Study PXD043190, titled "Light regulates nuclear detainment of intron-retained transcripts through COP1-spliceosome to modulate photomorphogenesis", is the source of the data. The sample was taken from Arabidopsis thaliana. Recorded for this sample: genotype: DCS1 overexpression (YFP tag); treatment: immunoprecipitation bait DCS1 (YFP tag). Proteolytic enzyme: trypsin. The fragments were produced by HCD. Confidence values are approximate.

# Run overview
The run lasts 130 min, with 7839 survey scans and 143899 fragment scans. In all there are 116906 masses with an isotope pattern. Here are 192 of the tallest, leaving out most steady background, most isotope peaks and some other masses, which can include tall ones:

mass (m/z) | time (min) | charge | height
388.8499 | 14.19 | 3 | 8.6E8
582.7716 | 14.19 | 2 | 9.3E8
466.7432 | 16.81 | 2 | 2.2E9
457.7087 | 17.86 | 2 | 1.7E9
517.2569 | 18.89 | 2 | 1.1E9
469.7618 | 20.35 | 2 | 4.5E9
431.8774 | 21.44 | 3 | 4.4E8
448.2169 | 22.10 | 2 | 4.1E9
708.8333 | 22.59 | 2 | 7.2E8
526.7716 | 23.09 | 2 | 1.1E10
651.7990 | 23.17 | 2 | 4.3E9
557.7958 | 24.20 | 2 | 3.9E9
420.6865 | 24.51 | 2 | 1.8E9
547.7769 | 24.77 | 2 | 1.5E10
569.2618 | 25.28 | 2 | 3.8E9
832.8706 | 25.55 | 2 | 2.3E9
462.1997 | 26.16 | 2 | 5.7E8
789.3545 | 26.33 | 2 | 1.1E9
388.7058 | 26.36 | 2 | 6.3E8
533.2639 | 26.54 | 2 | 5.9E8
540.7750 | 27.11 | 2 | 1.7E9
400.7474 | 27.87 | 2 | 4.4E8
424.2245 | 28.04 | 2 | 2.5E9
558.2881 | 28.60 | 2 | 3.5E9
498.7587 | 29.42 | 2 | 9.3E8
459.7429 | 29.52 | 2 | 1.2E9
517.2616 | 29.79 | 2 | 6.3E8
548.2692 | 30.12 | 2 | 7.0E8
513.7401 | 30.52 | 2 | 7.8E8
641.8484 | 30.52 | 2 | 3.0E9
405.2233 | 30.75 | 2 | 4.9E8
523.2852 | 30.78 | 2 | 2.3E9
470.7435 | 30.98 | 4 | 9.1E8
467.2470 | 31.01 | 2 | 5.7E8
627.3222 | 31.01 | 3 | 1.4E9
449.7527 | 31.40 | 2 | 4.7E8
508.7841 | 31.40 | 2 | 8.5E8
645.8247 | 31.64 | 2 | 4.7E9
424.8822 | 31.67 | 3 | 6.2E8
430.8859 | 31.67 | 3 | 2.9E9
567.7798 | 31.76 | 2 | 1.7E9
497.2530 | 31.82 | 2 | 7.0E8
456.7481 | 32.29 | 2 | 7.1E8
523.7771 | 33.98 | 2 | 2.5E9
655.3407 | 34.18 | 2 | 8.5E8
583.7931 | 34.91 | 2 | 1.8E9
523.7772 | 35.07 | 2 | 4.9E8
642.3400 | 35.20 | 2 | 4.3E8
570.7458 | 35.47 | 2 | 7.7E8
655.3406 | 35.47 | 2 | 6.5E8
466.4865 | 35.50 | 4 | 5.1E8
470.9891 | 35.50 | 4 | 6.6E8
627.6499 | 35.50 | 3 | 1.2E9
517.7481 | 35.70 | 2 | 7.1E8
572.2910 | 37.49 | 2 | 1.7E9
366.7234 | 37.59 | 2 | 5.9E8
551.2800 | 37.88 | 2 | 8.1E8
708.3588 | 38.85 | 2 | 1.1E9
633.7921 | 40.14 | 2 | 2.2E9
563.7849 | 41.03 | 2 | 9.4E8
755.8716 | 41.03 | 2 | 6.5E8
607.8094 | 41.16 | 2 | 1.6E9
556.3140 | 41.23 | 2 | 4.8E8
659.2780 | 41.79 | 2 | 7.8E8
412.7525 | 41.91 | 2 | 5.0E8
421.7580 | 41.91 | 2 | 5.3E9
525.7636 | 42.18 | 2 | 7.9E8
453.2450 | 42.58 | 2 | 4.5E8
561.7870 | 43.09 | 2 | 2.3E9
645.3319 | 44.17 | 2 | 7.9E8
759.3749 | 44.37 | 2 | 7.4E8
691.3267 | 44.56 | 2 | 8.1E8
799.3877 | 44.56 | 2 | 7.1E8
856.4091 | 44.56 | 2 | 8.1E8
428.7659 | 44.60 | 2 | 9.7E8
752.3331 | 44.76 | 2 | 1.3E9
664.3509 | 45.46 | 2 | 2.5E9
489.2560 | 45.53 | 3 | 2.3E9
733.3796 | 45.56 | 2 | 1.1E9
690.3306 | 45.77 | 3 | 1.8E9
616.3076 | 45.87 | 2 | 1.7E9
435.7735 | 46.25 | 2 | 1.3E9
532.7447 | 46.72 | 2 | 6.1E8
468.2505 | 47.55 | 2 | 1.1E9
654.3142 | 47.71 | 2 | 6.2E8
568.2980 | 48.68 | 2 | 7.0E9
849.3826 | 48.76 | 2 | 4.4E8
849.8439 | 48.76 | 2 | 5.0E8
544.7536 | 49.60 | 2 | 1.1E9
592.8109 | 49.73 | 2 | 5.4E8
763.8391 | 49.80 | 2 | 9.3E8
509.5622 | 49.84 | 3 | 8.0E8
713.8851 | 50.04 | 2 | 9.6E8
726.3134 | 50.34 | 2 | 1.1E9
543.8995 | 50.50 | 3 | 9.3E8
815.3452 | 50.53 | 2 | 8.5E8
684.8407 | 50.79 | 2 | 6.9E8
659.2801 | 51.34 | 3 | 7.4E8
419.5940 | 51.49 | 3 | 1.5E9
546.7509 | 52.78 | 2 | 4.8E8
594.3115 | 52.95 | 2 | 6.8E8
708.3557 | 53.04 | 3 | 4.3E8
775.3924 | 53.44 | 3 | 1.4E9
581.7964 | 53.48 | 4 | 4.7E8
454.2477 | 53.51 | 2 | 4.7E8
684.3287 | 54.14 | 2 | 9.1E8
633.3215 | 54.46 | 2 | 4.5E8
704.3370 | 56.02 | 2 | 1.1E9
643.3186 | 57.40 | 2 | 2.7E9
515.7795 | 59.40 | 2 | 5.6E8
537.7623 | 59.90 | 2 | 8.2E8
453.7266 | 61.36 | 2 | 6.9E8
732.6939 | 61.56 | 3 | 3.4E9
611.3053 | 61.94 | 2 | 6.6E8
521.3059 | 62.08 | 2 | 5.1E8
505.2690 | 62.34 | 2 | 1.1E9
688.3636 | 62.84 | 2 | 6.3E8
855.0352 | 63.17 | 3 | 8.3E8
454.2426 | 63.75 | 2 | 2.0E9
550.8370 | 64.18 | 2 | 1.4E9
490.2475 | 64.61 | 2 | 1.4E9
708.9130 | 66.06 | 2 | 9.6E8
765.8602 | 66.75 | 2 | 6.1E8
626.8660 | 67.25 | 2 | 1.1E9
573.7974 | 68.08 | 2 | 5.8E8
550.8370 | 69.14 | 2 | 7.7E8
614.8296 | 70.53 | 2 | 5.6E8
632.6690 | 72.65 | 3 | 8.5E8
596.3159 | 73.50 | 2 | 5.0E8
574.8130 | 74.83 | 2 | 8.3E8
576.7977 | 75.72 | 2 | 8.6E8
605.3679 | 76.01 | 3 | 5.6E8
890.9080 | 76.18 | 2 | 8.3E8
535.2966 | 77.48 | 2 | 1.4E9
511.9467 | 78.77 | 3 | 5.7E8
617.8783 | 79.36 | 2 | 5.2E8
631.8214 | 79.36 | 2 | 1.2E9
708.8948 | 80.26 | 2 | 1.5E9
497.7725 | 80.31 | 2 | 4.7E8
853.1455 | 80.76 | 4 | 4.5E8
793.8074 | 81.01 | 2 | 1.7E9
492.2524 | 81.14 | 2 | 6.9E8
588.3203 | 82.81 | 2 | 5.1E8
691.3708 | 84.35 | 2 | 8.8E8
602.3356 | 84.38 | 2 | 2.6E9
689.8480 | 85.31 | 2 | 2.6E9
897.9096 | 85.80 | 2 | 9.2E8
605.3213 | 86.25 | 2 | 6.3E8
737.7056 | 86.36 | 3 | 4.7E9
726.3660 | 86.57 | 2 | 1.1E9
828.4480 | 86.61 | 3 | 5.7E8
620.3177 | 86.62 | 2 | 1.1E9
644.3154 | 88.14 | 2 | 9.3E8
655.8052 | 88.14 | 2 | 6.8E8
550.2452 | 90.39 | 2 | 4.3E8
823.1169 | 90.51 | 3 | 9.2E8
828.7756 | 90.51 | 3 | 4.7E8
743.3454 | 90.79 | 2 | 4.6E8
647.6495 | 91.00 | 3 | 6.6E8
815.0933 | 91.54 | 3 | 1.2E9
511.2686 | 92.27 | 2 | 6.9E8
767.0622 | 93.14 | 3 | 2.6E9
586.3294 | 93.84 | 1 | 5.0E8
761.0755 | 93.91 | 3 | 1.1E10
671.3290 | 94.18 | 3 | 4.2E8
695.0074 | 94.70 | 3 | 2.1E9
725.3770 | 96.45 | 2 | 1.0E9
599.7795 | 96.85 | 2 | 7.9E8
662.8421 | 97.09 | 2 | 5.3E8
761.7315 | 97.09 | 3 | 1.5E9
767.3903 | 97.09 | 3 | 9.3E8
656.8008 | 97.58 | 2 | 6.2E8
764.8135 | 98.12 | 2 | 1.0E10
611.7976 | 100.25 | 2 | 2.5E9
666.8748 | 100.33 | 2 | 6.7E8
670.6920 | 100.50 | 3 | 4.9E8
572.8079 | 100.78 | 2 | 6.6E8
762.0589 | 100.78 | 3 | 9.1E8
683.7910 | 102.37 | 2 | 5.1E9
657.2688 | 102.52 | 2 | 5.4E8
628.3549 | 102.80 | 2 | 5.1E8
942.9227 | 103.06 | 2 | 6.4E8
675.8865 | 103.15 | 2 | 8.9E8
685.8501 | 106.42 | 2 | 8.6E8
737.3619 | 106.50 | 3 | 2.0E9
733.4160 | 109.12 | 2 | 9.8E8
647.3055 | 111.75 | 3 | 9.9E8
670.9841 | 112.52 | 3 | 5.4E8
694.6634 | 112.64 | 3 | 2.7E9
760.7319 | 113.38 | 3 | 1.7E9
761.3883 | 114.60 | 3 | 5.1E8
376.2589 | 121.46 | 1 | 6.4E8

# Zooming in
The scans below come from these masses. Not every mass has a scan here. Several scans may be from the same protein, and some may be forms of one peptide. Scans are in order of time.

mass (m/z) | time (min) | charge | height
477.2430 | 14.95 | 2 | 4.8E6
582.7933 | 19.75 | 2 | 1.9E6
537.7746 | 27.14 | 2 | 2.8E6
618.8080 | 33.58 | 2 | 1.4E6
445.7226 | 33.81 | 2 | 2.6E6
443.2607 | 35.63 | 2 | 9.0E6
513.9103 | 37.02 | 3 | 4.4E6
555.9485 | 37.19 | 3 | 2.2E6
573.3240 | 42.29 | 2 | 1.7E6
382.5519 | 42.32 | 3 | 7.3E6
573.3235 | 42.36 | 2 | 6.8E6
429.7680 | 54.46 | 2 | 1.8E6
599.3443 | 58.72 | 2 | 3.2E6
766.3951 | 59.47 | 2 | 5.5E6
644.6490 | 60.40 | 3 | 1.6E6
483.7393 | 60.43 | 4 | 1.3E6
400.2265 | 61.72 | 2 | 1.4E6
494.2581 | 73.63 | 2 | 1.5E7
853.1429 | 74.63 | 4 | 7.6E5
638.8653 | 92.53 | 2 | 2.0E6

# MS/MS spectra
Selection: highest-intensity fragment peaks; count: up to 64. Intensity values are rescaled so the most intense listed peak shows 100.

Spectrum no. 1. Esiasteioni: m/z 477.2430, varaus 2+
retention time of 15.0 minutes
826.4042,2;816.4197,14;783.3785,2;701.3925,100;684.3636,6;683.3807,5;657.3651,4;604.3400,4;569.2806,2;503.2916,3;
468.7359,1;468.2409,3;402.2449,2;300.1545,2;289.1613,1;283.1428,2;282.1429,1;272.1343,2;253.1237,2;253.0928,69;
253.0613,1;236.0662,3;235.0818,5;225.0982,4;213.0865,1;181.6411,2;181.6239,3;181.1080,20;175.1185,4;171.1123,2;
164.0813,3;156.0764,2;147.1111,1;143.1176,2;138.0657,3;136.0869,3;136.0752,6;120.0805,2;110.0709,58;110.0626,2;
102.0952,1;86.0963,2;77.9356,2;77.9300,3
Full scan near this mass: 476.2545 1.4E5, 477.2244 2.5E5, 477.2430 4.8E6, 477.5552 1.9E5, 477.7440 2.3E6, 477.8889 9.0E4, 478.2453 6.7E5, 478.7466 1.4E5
Peak annotations: 175.1185 (y1), 289.1613 (y2), 402.2449 (y3), 503.2916 (y4), 604.3400 (y5), 701.3925 (y6), 816.4197 (y7), 253.0928 (b2), 272.1343 (y2-NH3), 683.3807 (y6-H2O), 684.3636 (y6-NH3), 235.0818 (b2-H2O), 225.0982 (a2), 468.2409 (parent-H2O++), 213.0865 (int. DP), 282.1429 (int. PTT-H2O), 300.1545 (int. PTT), 86.0963 (immonium L/I), 110.0709 (immonium H)
Leading candidate: HDPTTLNR, 0.99

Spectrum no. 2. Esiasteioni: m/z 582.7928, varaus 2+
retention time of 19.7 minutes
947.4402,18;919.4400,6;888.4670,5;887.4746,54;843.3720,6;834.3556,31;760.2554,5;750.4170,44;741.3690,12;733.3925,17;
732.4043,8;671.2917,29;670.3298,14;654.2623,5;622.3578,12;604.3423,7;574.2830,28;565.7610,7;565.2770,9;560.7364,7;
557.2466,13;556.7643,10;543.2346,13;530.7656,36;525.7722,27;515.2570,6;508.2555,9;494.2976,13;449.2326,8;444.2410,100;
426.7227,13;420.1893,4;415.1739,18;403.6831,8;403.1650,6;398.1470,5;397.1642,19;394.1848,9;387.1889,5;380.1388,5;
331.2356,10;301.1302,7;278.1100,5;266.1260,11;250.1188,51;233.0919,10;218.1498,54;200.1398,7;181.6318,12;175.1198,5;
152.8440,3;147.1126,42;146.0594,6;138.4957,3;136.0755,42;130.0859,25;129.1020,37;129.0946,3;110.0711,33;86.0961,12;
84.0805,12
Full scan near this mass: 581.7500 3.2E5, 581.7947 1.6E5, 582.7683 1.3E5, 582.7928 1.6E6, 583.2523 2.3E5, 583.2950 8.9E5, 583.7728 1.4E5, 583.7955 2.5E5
Peak annotations: 147.1126 (y1), 218.1498 (y2), 331.2356 (y3), 494.2976 (y4), 622.3578 (y5), 750.4170 (y6), 887.4746 (y7), 444.2410 (y7++), 525.7722 (y8++), 415.1739 (b3), 543.2346 (b4), 671.2917 (b5), 834.3556 (b6), 947.4402 (b7), 129.1020 (y1-H2O), 130.0859 (y1-NH3), 200.1398 (y2-H2O), 733.3925 (y6-NH3), 397.1642 (b3-H2O), 398.1470 (b3-NH3), 654.2623 (b5-NH3), 250.1188 (a2), 919.4400 (a7), 574.2830 (parent-NH3++), 266.1260 (int. HQ), 301.1302 (int. YH), 394.1848 (int. HQQ), 420.1893 (int. QQY), 557.2466 (int. YHQQ), 84.0805 (immonium K-NH3), 86.0961 (immonium L/I), 110.0711 (immonium H), 136.0755 (immonium Y)
Leading candidate: NYHQQYLAK, 0.99

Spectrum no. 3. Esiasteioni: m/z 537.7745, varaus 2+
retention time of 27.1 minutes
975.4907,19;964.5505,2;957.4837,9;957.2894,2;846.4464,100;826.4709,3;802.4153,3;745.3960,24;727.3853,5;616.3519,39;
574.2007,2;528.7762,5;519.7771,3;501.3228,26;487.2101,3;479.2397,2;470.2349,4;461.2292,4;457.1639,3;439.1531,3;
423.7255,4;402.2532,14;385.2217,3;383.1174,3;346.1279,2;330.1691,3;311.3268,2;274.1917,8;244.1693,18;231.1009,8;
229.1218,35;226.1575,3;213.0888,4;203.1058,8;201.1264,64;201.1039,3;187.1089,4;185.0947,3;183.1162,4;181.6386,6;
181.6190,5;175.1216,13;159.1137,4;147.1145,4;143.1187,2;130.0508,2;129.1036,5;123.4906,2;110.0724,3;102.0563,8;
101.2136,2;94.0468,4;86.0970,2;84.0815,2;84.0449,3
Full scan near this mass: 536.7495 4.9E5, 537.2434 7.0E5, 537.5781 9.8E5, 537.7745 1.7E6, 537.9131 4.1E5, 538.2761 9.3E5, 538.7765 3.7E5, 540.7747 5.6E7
Peak annotations: 175.1216 (y1), 274.1917 (y2), 402.2532 (y3), 501.3228 (y4), 616.3519 (y5), 745.3960 (y6), 846.4464 (y7), 423.7255 (y7++), 975.4907 (y8), 229.1218 (b2), 330.1691 (b3), 385.2217 (y3-NH3), 727.3853 (y6-H2O), 957.4837 (y8-H2O), 479.2397 (y8-H2O++), 201.1264 (a2), 528.7762 (parent-H2O++), 203.1058 (int. ET-CO), 213.0888 (int. ET-H2O), 231.1009 (int. ET), 346.1279 (int. TED), 84.0449 (immonium E-H2O), 102.0563 (immonium E)
Leading candidate: VETEDVQVR, 0.99

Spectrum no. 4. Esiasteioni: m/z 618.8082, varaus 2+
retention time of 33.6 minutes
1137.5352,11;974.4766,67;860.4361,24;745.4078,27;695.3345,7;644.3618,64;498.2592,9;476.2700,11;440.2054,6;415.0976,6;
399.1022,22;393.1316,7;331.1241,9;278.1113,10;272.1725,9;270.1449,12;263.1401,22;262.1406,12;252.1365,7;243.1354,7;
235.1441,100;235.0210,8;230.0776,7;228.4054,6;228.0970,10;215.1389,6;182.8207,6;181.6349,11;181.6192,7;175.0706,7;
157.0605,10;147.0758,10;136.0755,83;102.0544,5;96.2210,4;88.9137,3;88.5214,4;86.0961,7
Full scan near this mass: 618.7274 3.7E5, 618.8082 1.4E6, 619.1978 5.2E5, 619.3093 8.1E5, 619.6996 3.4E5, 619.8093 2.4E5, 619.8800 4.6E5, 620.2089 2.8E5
Peak annotations: 262.1406 (y2), 476.2700 (y4), 644.3618 (y6), 745.4078 (y7), 860.4361 (y8), 974.4766 (y9), 1137.5352 (y10), 263.1401 (b2), 235.1441 (a2), 215.1389 (int. TI), 230.0776 (int. ND), 252.1365 (int. TPA-H2O), 270.1449 (int. TPA), 278.1113 (int. YN), 331.1241 (int. NDT), 498.2592 (int. PATID), 86.0961 (immonium L/I), 136.0755 (immonium Y)
Leading candidate: VYNDTPATIDK, 0.75; else VYNDTPATLDK, 0.20

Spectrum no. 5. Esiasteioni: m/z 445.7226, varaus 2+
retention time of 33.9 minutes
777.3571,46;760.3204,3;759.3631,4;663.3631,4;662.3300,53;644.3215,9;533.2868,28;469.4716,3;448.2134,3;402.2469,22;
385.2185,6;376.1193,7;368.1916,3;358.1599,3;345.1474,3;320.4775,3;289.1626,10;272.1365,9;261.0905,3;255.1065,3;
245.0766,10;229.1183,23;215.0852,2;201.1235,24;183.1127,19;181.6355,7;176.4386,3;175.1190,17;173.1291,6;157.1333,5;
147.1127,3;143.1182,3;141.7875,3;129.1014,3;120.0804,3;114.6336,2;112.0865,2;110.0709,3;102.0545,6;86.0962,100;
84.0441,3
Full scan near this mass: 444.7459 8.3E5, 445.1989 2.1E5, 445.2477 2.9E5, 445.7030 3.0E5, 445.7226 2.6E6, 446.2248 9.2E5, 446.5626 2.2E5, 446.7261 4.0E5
Peak annotations: 175.1190 (y1), 289.1626 (y2), 402.2469 (y3), 533.2868 (y4), 662.3300 (y5), 777.3571 (y6), 229.1183 (b2), 358.1599 (b3), 272.1365 (y2-NH3), 385.2185 (y3-NH3), 644.3215 (y5-H2O), 201.1235 (a2), 245.0766 (int. DE), 261.0905 (int. EM), 376.1193 (int. DEM), 84.0441 (immonium E-H2O), 86.0962 (immonium L/I), 102.0545 (immonium E), 112.0865 (immonium R-NH3)
Leading candidate: LDEMLNR, 0.99

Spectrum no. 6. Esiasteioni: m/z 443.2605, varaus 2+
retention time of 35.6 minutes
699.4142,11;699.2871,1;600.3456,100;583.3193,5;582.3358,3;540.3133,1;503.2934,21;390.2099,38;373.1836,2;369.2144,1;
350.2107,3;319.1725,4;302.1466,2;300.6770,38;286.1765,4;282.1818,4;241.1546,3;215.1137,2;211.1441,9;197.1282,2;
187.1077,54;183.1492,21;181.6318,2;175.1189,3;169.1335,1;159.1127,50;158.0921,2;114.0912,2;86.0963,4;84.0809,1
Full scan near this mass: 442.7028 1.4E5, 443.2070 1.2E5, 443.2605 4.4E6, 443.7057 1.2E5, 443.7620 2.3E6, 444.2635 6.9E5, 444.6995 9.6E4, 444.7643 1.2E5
Peak annotations: 175.1189 (y1), 319.1725 (y3), 390.2099 (y4), 503.2934 (y5), 600.3456 (y6), 300.6770 (y6++), 699.4142 (y7), 350.2107 (y7++), 187.1077 (b2), 286.1765 (b3), 158.0921 (y1-NH3), 215.1137 (y2-NH3), 302.1466 (y3-NH3), 373.1836 (y4-NH3), 582.3358 (y6-H2O), 583.3193 (y6-NH3), 159.1127 (a2), 169.1335 (int. VP-CO), 183.1492 (int. PI-CO), 197.1282 (int. VP), 211.1441 (int. PI), 282.1818 (int. PIA), 369.2144 (int. PIAS), 86.0963 (immonium L/I)
Leading candidate: SVVPIASGR, 0.99

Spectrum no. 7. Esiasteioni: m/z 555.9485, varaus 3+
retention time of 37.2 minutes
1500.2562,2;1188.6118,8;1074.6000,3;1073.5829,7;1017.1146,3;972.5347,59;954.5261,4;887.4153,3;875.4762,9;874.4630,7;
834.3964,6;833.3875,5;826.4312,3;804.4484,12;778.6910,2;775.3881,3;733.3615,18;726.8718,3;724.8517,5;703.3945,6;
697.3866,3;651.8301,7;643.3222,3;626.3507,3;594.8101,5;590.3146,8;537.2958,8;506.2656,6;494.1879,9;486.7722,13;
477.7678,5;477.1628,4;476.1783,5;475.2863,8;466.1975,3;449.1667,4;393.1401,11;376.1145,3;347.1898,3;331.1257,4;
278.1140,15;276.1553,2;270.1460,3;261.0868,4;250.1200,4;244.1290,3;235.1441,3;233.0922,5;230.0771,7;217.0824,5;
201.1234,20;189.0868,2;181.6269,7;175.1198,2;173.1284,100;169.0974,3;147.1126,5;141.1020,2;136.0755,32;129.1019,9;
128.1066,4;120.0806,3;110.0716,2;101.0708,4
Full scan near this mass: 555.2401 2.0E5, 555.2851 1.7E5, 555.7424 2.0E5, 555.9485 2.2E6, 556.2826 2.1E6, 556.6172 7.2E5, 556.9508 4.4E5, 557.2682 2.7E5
Peak annotations: 147.1126 (y1), 276.1553 (y2), 347.1898 (y3), 475.2863 (y4), 590.3146 (y5), 703.3945 (y6), 804.4484 (y7), 875.4762 (y8), 972.5347 (y9), 486.7722 (y9++), 1073.5829 (y10), 537.2958 (y10++), 1188.6118 (y11), 594.8101 (y11++), 651.8301 (y12++), 733.3615 (y13++), 201.1234 (b2), 129.1019 (y1-H2O), 954.5261 (y9-H2O), 477.7678 (y9-H2O++), 643.3222 (y12-NH3++), 724.8517 (y13-NH3++), 173.1284 (a2), 141.1020 (int. PA-CO), 169.0974 (int. PA), 189.0868 (int. DT-CO), 217.0824 (int. DT), 230.0771 (int. ND), 244.1290 (int. DK), 250.1200 (int. YN-CO), 270.1460 (int. TPA), 278.1140 (int. YN), 331.1257 (int. NDT), 393.1401 (int. YND), 494.1879 (int. YNDT), 626.3507 (int. PATIDK), 136.0755 (immonium Y)
Leading candidate: TVYNDTPATIDKAEK, 0.75; else TVYNDTPATLDKAEK, 0.20

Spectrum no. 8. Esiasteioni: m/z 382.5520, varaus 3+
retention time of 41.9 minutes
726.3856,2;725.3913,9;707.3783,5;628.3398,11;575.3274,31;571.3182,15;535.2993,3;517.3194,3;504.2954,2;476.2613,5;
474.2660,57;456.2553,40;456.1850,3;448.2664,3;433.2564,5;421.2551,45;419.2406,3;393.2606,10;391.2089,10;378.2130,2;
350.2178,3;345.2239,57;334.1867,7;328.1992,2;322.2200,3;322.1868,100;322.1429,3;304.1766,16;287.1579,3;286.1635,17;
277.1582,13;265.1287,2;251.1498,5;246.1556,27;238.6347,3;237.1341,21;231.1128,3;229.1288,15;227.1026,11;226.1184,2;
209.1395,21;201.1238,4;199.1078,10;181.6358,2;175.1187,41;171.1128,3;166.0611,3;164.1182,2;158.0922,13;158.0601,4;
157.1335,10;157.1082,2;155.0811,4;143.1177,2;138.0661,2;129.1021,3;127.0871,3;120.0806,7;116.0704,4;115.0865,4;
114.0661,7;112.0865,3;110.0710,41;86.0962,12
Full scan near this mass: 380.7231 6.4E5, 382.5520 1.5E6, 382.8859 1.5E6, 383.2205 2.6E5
Peak annotations: 175.1187 (y1), 246.1556 (y2), 345.2239 (y3), 474.2660 (y4), 571.3182 (y5), 286.1635 (y5++), 628.3398 (y6), 725.3913 (y7), 322.1868 (b3), 421.2551 (b4), 575.3274 (b6), 157.1082 (y1-H2O), 158.0922 (y1-NH3), 229.1288 (y2-NH3), 328.1992 (y3-NH3), 456.2553 (y4-H2O), 277.1582 (y5-H2O++), 707.3783 (y7-H2O), 304.1766 (b3-H2O), 157.1335 (a2), 393.2606 (a4), 127.0871 (int. PG-CO), 143.1177 (int. VA-CO), 155.0811 (int. PG), 171.1128 (int. VA), 199.1078 (int. PE-CO), 209.1395 (int. HV-CO), 227.1026 (int. PE), 237.1341 (int. HV), 251.1498 (int. IH), 334.1867 (int. HVP), 350.2178 (int. IHV), 391.2089 (int. HVPG), 86.0962 (immonium L/I), 110.0710 (immonium H), 112.0865 (immonium R-NH3)
Leading candidate: AIHVPGPEVAR, 0.99

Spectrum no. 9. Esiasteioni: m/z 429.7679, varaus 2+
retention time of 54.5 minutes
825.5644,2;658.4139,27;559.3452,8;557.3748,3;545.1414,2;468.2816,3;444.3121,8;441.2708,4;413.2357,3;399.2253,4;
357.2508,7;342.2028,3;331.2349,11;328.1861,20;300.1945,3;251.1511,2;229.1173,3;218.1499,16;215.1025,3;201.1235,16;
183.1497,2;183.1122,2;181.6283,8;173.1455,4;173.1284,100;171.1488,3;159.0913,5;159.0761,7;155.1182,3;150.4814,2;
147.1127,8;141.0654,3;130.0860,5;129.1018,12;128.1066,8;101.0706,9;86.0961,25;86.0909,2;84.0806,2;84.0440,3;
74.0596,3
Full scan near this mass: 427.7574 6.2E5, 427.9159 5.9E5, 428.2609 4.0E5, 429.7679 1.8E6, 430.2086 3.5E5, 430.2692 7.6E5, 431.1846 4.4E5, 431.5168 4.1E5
Peak annotations: 147.1127 (y1), 218.1499 (y2), 331.2349 (y3), 559.3452 (y5), 658.4139 (y6), 201.1235 (b2), 300.1945 (b3), 129.1018 (y1-H2O), 130.0860 (y1-NH3), 183.1122 (b2-H2O), 74.0596 (a1), 173.1284 (a2), 215.1025 (int. VD), 229.1173 (int. DI), 328.1861 (int. VDI), 342.2028 (int. DII), 441.2708 (int. VDII), 84.0806 (immonium K-NH3), 86.0961 (immonium L/I)
Leading candidate: TVVDIIAK, 0.99

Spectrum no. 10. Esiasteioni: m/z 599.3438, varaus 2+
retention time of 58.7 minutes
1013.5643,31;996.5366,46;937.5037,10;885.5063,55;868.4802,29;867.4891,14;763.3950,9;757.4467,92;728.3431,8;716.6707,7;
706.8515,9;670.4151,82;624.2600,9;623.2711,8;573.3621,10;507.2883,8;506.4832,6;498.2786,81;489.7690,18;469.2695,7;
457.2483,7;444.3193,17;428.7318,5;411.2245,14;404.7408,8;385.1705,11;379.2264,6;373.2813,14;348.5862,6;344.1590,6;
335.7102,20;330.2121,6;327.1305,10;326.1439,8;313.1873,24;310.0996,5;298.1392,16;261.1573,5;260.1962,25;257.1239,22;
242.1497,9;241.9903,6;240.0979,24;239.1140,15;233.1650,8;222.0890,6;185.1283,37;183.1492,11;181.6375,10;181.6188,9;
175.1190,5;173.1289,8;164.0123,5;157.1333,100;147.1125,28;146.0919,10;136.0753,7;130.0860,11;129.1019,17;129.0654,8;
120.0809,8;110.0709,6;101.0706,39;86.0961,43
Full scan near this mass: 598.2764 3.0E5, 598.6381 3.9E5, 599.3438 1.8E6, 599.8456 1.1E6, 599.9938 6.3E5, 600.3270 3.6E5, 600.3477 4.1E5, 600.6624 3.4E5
Peak annotations: 147.1125 (y1), 260.1962 (y2), 373.2813 (y3), 444.3193 (y4), 573.3621 (y5), 670.4151 (y6), 335.7102 (y6++), 757.4467 (y7), 379.2264 (y7++), 885.5063 (y8), 1013.5643 (y9), 507.2883 (y9++), 185.1283 (b2), 313.1873 (b3), 129.1019 (y1-H2O), 130.0860 (y1-NH3), 867.4891 (y8-H2O), 868.4802 (y8-NH3), 996.5366 (y9-NH3), 498.2786 (y9-H2O++), 157.1333 (a2), 242.1497 (int. IQ), 257.1239 (int. QQ), 298.1392 (int. PEA), 326.1439 (int. QQS-H2O), 344.1590 (int. QQS), 385.1705 (int. SPEA), 411.2245 (int. PEAL), 86.0961 (immonium L/I), 101.0706 (immonium Q)
Leading candidate: AIQQSPEALLK, 0.99

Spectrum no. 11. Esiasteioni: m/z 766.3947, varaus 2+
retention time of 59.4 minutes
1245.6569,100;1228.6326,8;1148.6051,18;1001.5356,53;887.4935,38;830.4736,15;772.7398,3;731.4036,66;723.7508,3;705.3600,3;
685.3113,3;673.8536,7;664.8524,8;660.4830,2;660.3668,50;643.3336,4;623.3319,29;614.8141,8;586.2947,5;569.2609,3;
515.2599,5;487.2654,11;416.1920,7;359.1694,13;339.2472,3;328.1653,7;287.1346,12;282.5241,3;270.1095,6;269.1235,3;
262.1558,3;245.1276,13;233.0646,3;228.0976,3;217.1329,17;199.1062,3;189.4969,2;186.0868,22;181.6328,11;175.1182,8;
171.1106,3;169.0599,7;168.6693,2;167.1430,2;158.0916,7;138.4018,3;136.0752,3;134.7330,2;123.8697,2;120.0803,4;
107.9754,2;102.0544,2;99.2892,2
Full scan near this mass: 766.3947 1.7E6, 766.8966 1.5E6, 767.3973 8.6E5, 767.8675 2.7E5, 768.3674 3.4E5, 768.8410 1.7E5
Peak annotations: 175.1182 (y1), 660.3668 (y6), 731.4036 (y7), 830.4736 (y8), 887.4935 (y9), 1001.5356 (y10), 1148.6051 (y11), 1245.6569 (y12), 623.3319 (y12++), 673.8536 (y13++), 186.0868 (b2), 287.1346 (b3), 643.3336 (y6-NH3), 1228.6326 (y12-NH3), 614.8141 (y12-NH3++), 664.8524 (y13-H2O++), 169.0599 (b2-NH3), 269.1235 (b3-H2O), 270.1095 (b3-NH3), 158.0916 (a2), 171.1106 (int. VA), 199.1062 (int. TP), 217.1329 (int. PF-CO), 245.1276 (int. PF), 359.1694 (int. PFN), 416.1920 (int. PFNG), 515.2599 (int. PFNGV), 586.2947 (int. PFNGVA), 120.0803 (immonium F)
Leading candidate: NATPFNGVAPSTTVR, 0.99

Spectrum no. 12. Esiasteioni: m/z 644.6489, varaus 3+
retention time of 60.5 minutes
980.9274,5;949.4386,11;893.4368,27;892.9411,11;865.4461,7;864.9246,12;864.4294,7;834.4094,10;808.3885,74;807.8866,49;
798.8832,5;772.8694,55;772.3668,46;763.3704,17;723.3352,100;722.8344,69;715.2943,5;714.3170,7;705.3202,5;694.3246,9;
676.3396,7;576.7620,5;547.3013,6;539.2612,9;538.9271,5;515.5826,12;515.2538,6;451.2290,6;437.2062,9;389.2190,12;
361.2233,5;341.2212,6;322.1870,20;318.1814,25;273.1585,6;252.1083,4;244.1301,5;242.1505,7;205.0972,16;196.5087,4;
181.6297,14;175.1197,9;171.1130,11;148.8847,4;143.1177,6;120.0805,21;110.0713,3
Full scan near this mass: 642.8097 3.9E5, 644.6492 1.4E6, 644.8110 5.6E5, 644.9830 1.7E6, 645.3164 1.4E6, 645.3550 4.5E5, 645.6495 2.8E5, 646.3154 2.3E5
Peak annotations: 175.1197 (y1), 322.1870 (y2), 451.2290 (y3), 694.3246 (y11++), 722.8344 (y12++), 772.3668 (y13++), 807.8866 (y14++), 538.9271 (y14+++), 864.4294 (y15++), 892.9411 (y16++), 205.0972 (b2), 318.1814 (b3), 389.2190 (b4), 714.3170 (y12-NH3++), 763.3704 (y13-H2O++), 798.8832 (y14-H2O++), 361.2233 (a4), 143.1177 (int. GL-CO), 171.1130 (int. GL), 242.1505 (int. GLA), 252.1083 (int. HN), 341.2212 (int. GLAV), 110.0713 (immonium H), 120.0805 (immonium F), 723.3352 (y12++ isotope), 772.8694 (y13++ isotope), 808.3885 (y14++ isotope), 864.9246 (y15++ isotope)
Leading candidate: FGLAVGVHNEEGRDEFR, 0.99

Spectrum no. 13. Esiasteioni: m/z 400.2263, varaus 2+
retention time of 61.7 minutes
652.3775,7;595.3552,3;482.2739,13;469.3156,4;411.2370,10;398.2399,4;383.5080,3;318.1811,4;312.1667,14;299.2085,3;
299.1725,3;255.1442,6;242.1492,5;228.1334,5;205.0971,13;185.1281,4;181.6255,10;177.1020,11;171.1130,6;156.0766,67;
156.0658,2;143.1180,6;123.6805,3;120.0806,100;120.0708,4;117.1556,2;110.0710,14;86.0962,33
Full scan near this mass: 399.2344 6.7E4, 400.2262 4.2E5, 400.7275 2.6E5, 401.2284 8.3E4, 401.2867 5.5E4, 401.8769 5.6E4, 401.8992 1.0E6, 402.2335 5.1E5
Peak annotations: 156.0766 (y1), 255.1442 (y2), 312.1667 (y3), 411.2370 (y4), 482.2739 (y5), 595.3552 (y6), 652.3775 (y7), 205.0971 (b2), 318.1811 (b3), 177.1020 (a2), 143.1180 (int. GL-CO), 171.1130 (int. GL), 185.1281 (int. LA), 228.1334 (int. AVG), 242.1492 (int. GLA), 86.0962 (immonium L/I), 110.0710 (immonium H), 120.0806 (immonium F)
Leading candidate: FGLAVGVH, 0.99

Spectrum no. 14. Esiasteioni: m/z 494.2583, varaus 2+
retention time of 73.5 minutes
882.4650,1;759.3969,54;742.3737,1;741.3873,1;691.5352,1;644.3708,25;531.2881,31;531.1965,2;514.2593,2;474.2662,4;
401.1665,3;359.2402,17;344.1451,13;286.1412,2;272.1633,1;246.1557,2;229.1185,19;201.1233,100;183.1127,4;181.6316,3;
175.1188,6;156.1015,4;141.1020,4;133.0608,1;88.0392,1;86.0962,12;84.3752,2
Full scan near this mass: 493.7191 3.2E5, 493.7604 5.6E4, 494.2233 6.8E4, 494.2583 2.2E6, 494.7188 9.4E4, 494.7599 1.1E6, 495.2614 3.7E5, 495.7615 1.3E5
Peak annotations: 175.1188 (y1), 246.1557 (y2), 359.2402 (y3), 474.2662 (y4), 531.2881 (y5), 644.3708 (y6), 759.3969 (y7), 229.1185 (b2), 344.1451 (b3), 741.3873 (y7-H2O), 88.0392 (a1), 201.1233 (a2), 286.1412 (int. DLG), 401.1665 (int. DLGD), 86.0962 (immonium L/I)
Leading candidate: DIDLGDIAR, 0.75; else DLDLGDIAR, 0.20

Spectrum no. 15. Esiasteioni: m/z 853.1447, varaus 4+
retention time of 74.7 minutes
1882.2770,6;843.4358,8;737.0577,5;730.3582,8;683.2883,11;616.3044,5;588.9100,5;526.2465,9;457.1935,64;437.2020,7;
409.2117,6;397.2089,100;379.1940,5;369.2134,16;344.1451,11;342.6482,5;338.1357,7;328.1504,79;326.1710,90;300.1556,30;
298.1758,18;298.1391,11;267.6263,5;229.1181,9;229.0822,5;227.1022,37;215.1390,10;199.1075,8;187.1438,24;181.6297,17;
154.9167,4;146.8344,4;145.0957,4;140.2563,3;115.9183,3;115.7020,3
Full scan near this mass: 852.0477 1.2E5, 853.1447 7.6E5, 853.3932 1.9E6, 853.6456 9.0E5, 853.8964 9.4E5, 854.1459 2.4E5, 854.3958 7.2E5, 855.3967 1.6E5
Peak annotations: -
Leading candidate: none found

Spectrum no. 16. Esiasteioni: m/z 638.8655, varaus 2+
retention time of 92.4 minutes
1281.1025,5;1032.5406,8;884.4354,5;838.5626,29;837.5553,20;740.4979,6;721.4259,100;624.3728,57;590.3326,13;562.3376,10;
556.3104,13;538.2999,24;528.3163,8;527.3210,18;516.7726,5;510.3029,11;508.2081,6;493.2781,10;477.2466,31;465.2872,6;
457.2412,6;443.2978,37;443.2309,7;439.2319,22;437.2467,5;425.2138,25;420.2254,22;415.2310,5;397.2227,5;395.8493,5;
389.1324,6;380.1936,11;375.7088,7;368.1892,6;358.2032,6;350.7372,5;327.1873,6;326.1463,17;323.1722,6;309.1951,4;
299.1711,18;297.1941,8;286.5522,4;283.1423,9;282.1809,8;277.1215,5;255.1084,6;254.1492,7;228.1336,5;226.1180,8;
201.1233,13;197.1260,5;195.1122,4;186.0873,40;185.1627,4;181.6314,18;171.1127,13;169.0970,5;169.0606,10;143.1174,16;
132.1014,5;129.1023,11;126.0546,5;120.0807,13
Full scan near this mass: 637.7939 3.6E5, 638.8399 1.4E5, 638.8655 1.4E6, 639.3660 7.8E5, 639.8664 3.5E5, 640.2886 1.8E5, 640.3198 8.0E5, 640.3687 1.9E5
Peak annotations: 132.1014 (y1), 527.3210 (y5), 624.3728 (y6), 721.4259 (y7), 171.1127 (b2), 228.1336 (b3), 443.2309 (b6), 556.3104 (b7), 1032.5406 (b12), 425.2138 (b6-H2O), 538.2999 (b7-H2O), 143.1174 (a2), 415.2310 (a6), 528.3163 (a7), 186.0873 (int. AGG), 283.1423 (int. PQG), 299.1711 (int. QGL), 323.1722 (int. PPQ), 380.1936 (int. PPQG), 420.2254 (int. PPPQ), 477.2466 (int. PPPQG), 493.2781 (int. PPQGL), 590.3326 (int. PPPQGL)
Leading candidate: VAGGGTIPPPQGLL, 0.99

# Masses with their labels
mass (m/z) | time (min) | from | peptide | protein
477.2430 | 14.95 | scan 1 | HDPTTLNR | MSR4 (or a close relative)
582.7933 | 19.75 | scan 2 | NYHQQYLAK | MSR4
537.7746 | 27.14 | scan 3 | VETEDVQVR | APUM24
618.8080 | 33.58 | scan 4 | VYNDTPATIDK (I or L uncertain) | NIT1 (or a close relative)
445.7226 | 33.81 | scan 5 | LDEMLNR | ADK2
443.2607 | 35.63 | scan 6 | SVVPIASGR | MOJ9.20
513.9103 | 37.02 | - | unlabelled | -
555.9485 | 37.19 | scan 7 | TVYNDTPATIDKAEK (I or L uncertain) | NIT1 (or a close relative)
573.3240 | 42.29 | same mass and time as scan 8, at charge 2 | AIHVPGPEVAR | NIT1
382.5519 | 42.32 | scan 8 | AIHVPGPEVAR | NIT1
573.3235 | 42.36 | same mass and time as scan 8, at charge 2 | AIHVPGPEVAR | NIT1
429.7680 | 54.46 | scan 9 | TVVDIIAK | APUM24
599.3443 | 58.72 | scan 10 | AIQQSPEALLK | PRORP1
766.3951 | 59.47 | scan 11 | NATPFNGVAPSTTVR | NIT1
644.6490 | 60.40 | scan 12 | FGLAVGVHNEEGRDEFR | NIT1 (or a close relative)
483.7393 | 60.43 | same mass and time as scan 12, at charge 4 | FGLAVGVHNEEGRDEFR | NIT1 (or a close relative)
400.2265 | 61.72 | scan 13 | FGLAVGVH | NIT1 (or a close relative)
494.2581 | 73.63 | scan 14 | DIDLGDIAR (I or L uncertain) | NIT1 (or a close relative)
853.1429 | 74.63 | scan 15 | unlabelled | -
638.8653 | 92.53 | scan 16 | VAGGGTIPPPQGLL | MOJ9.20

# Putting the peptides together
- Scans 1 and 2: 2 peptides of Peptide methionine sulfoxide reductase A4, chloroplastic (MSR4, P54150). These scans cover residues 167-174 and 228-236 of its 258 residues. 1 of the peptides could also come from a close relative.
- Scans 3 and 9: 2 peptides of Pumilio homolog 24 (APUM24, Q9LRZ3). These scans cover residues 245-252 and 608-616 of its 641 residues.
- Scans 4, 7, 8, 11, 12, 13 and 14: 7 peptides of Nitrilase 1 (NIT1, P32961). These scans cover residues 12-26, 34-48, 77-93, 99-109 and 294-302 of its 346 residues. 5 of the peptides could also come from a close relative.
- Scans 6 and 16: 2 peptides of Eukaryotic aspartyl protease family protein (MOJ9.20, F4K5B9). These scans cover residues 99-107 and 224-237 of its 455 residues.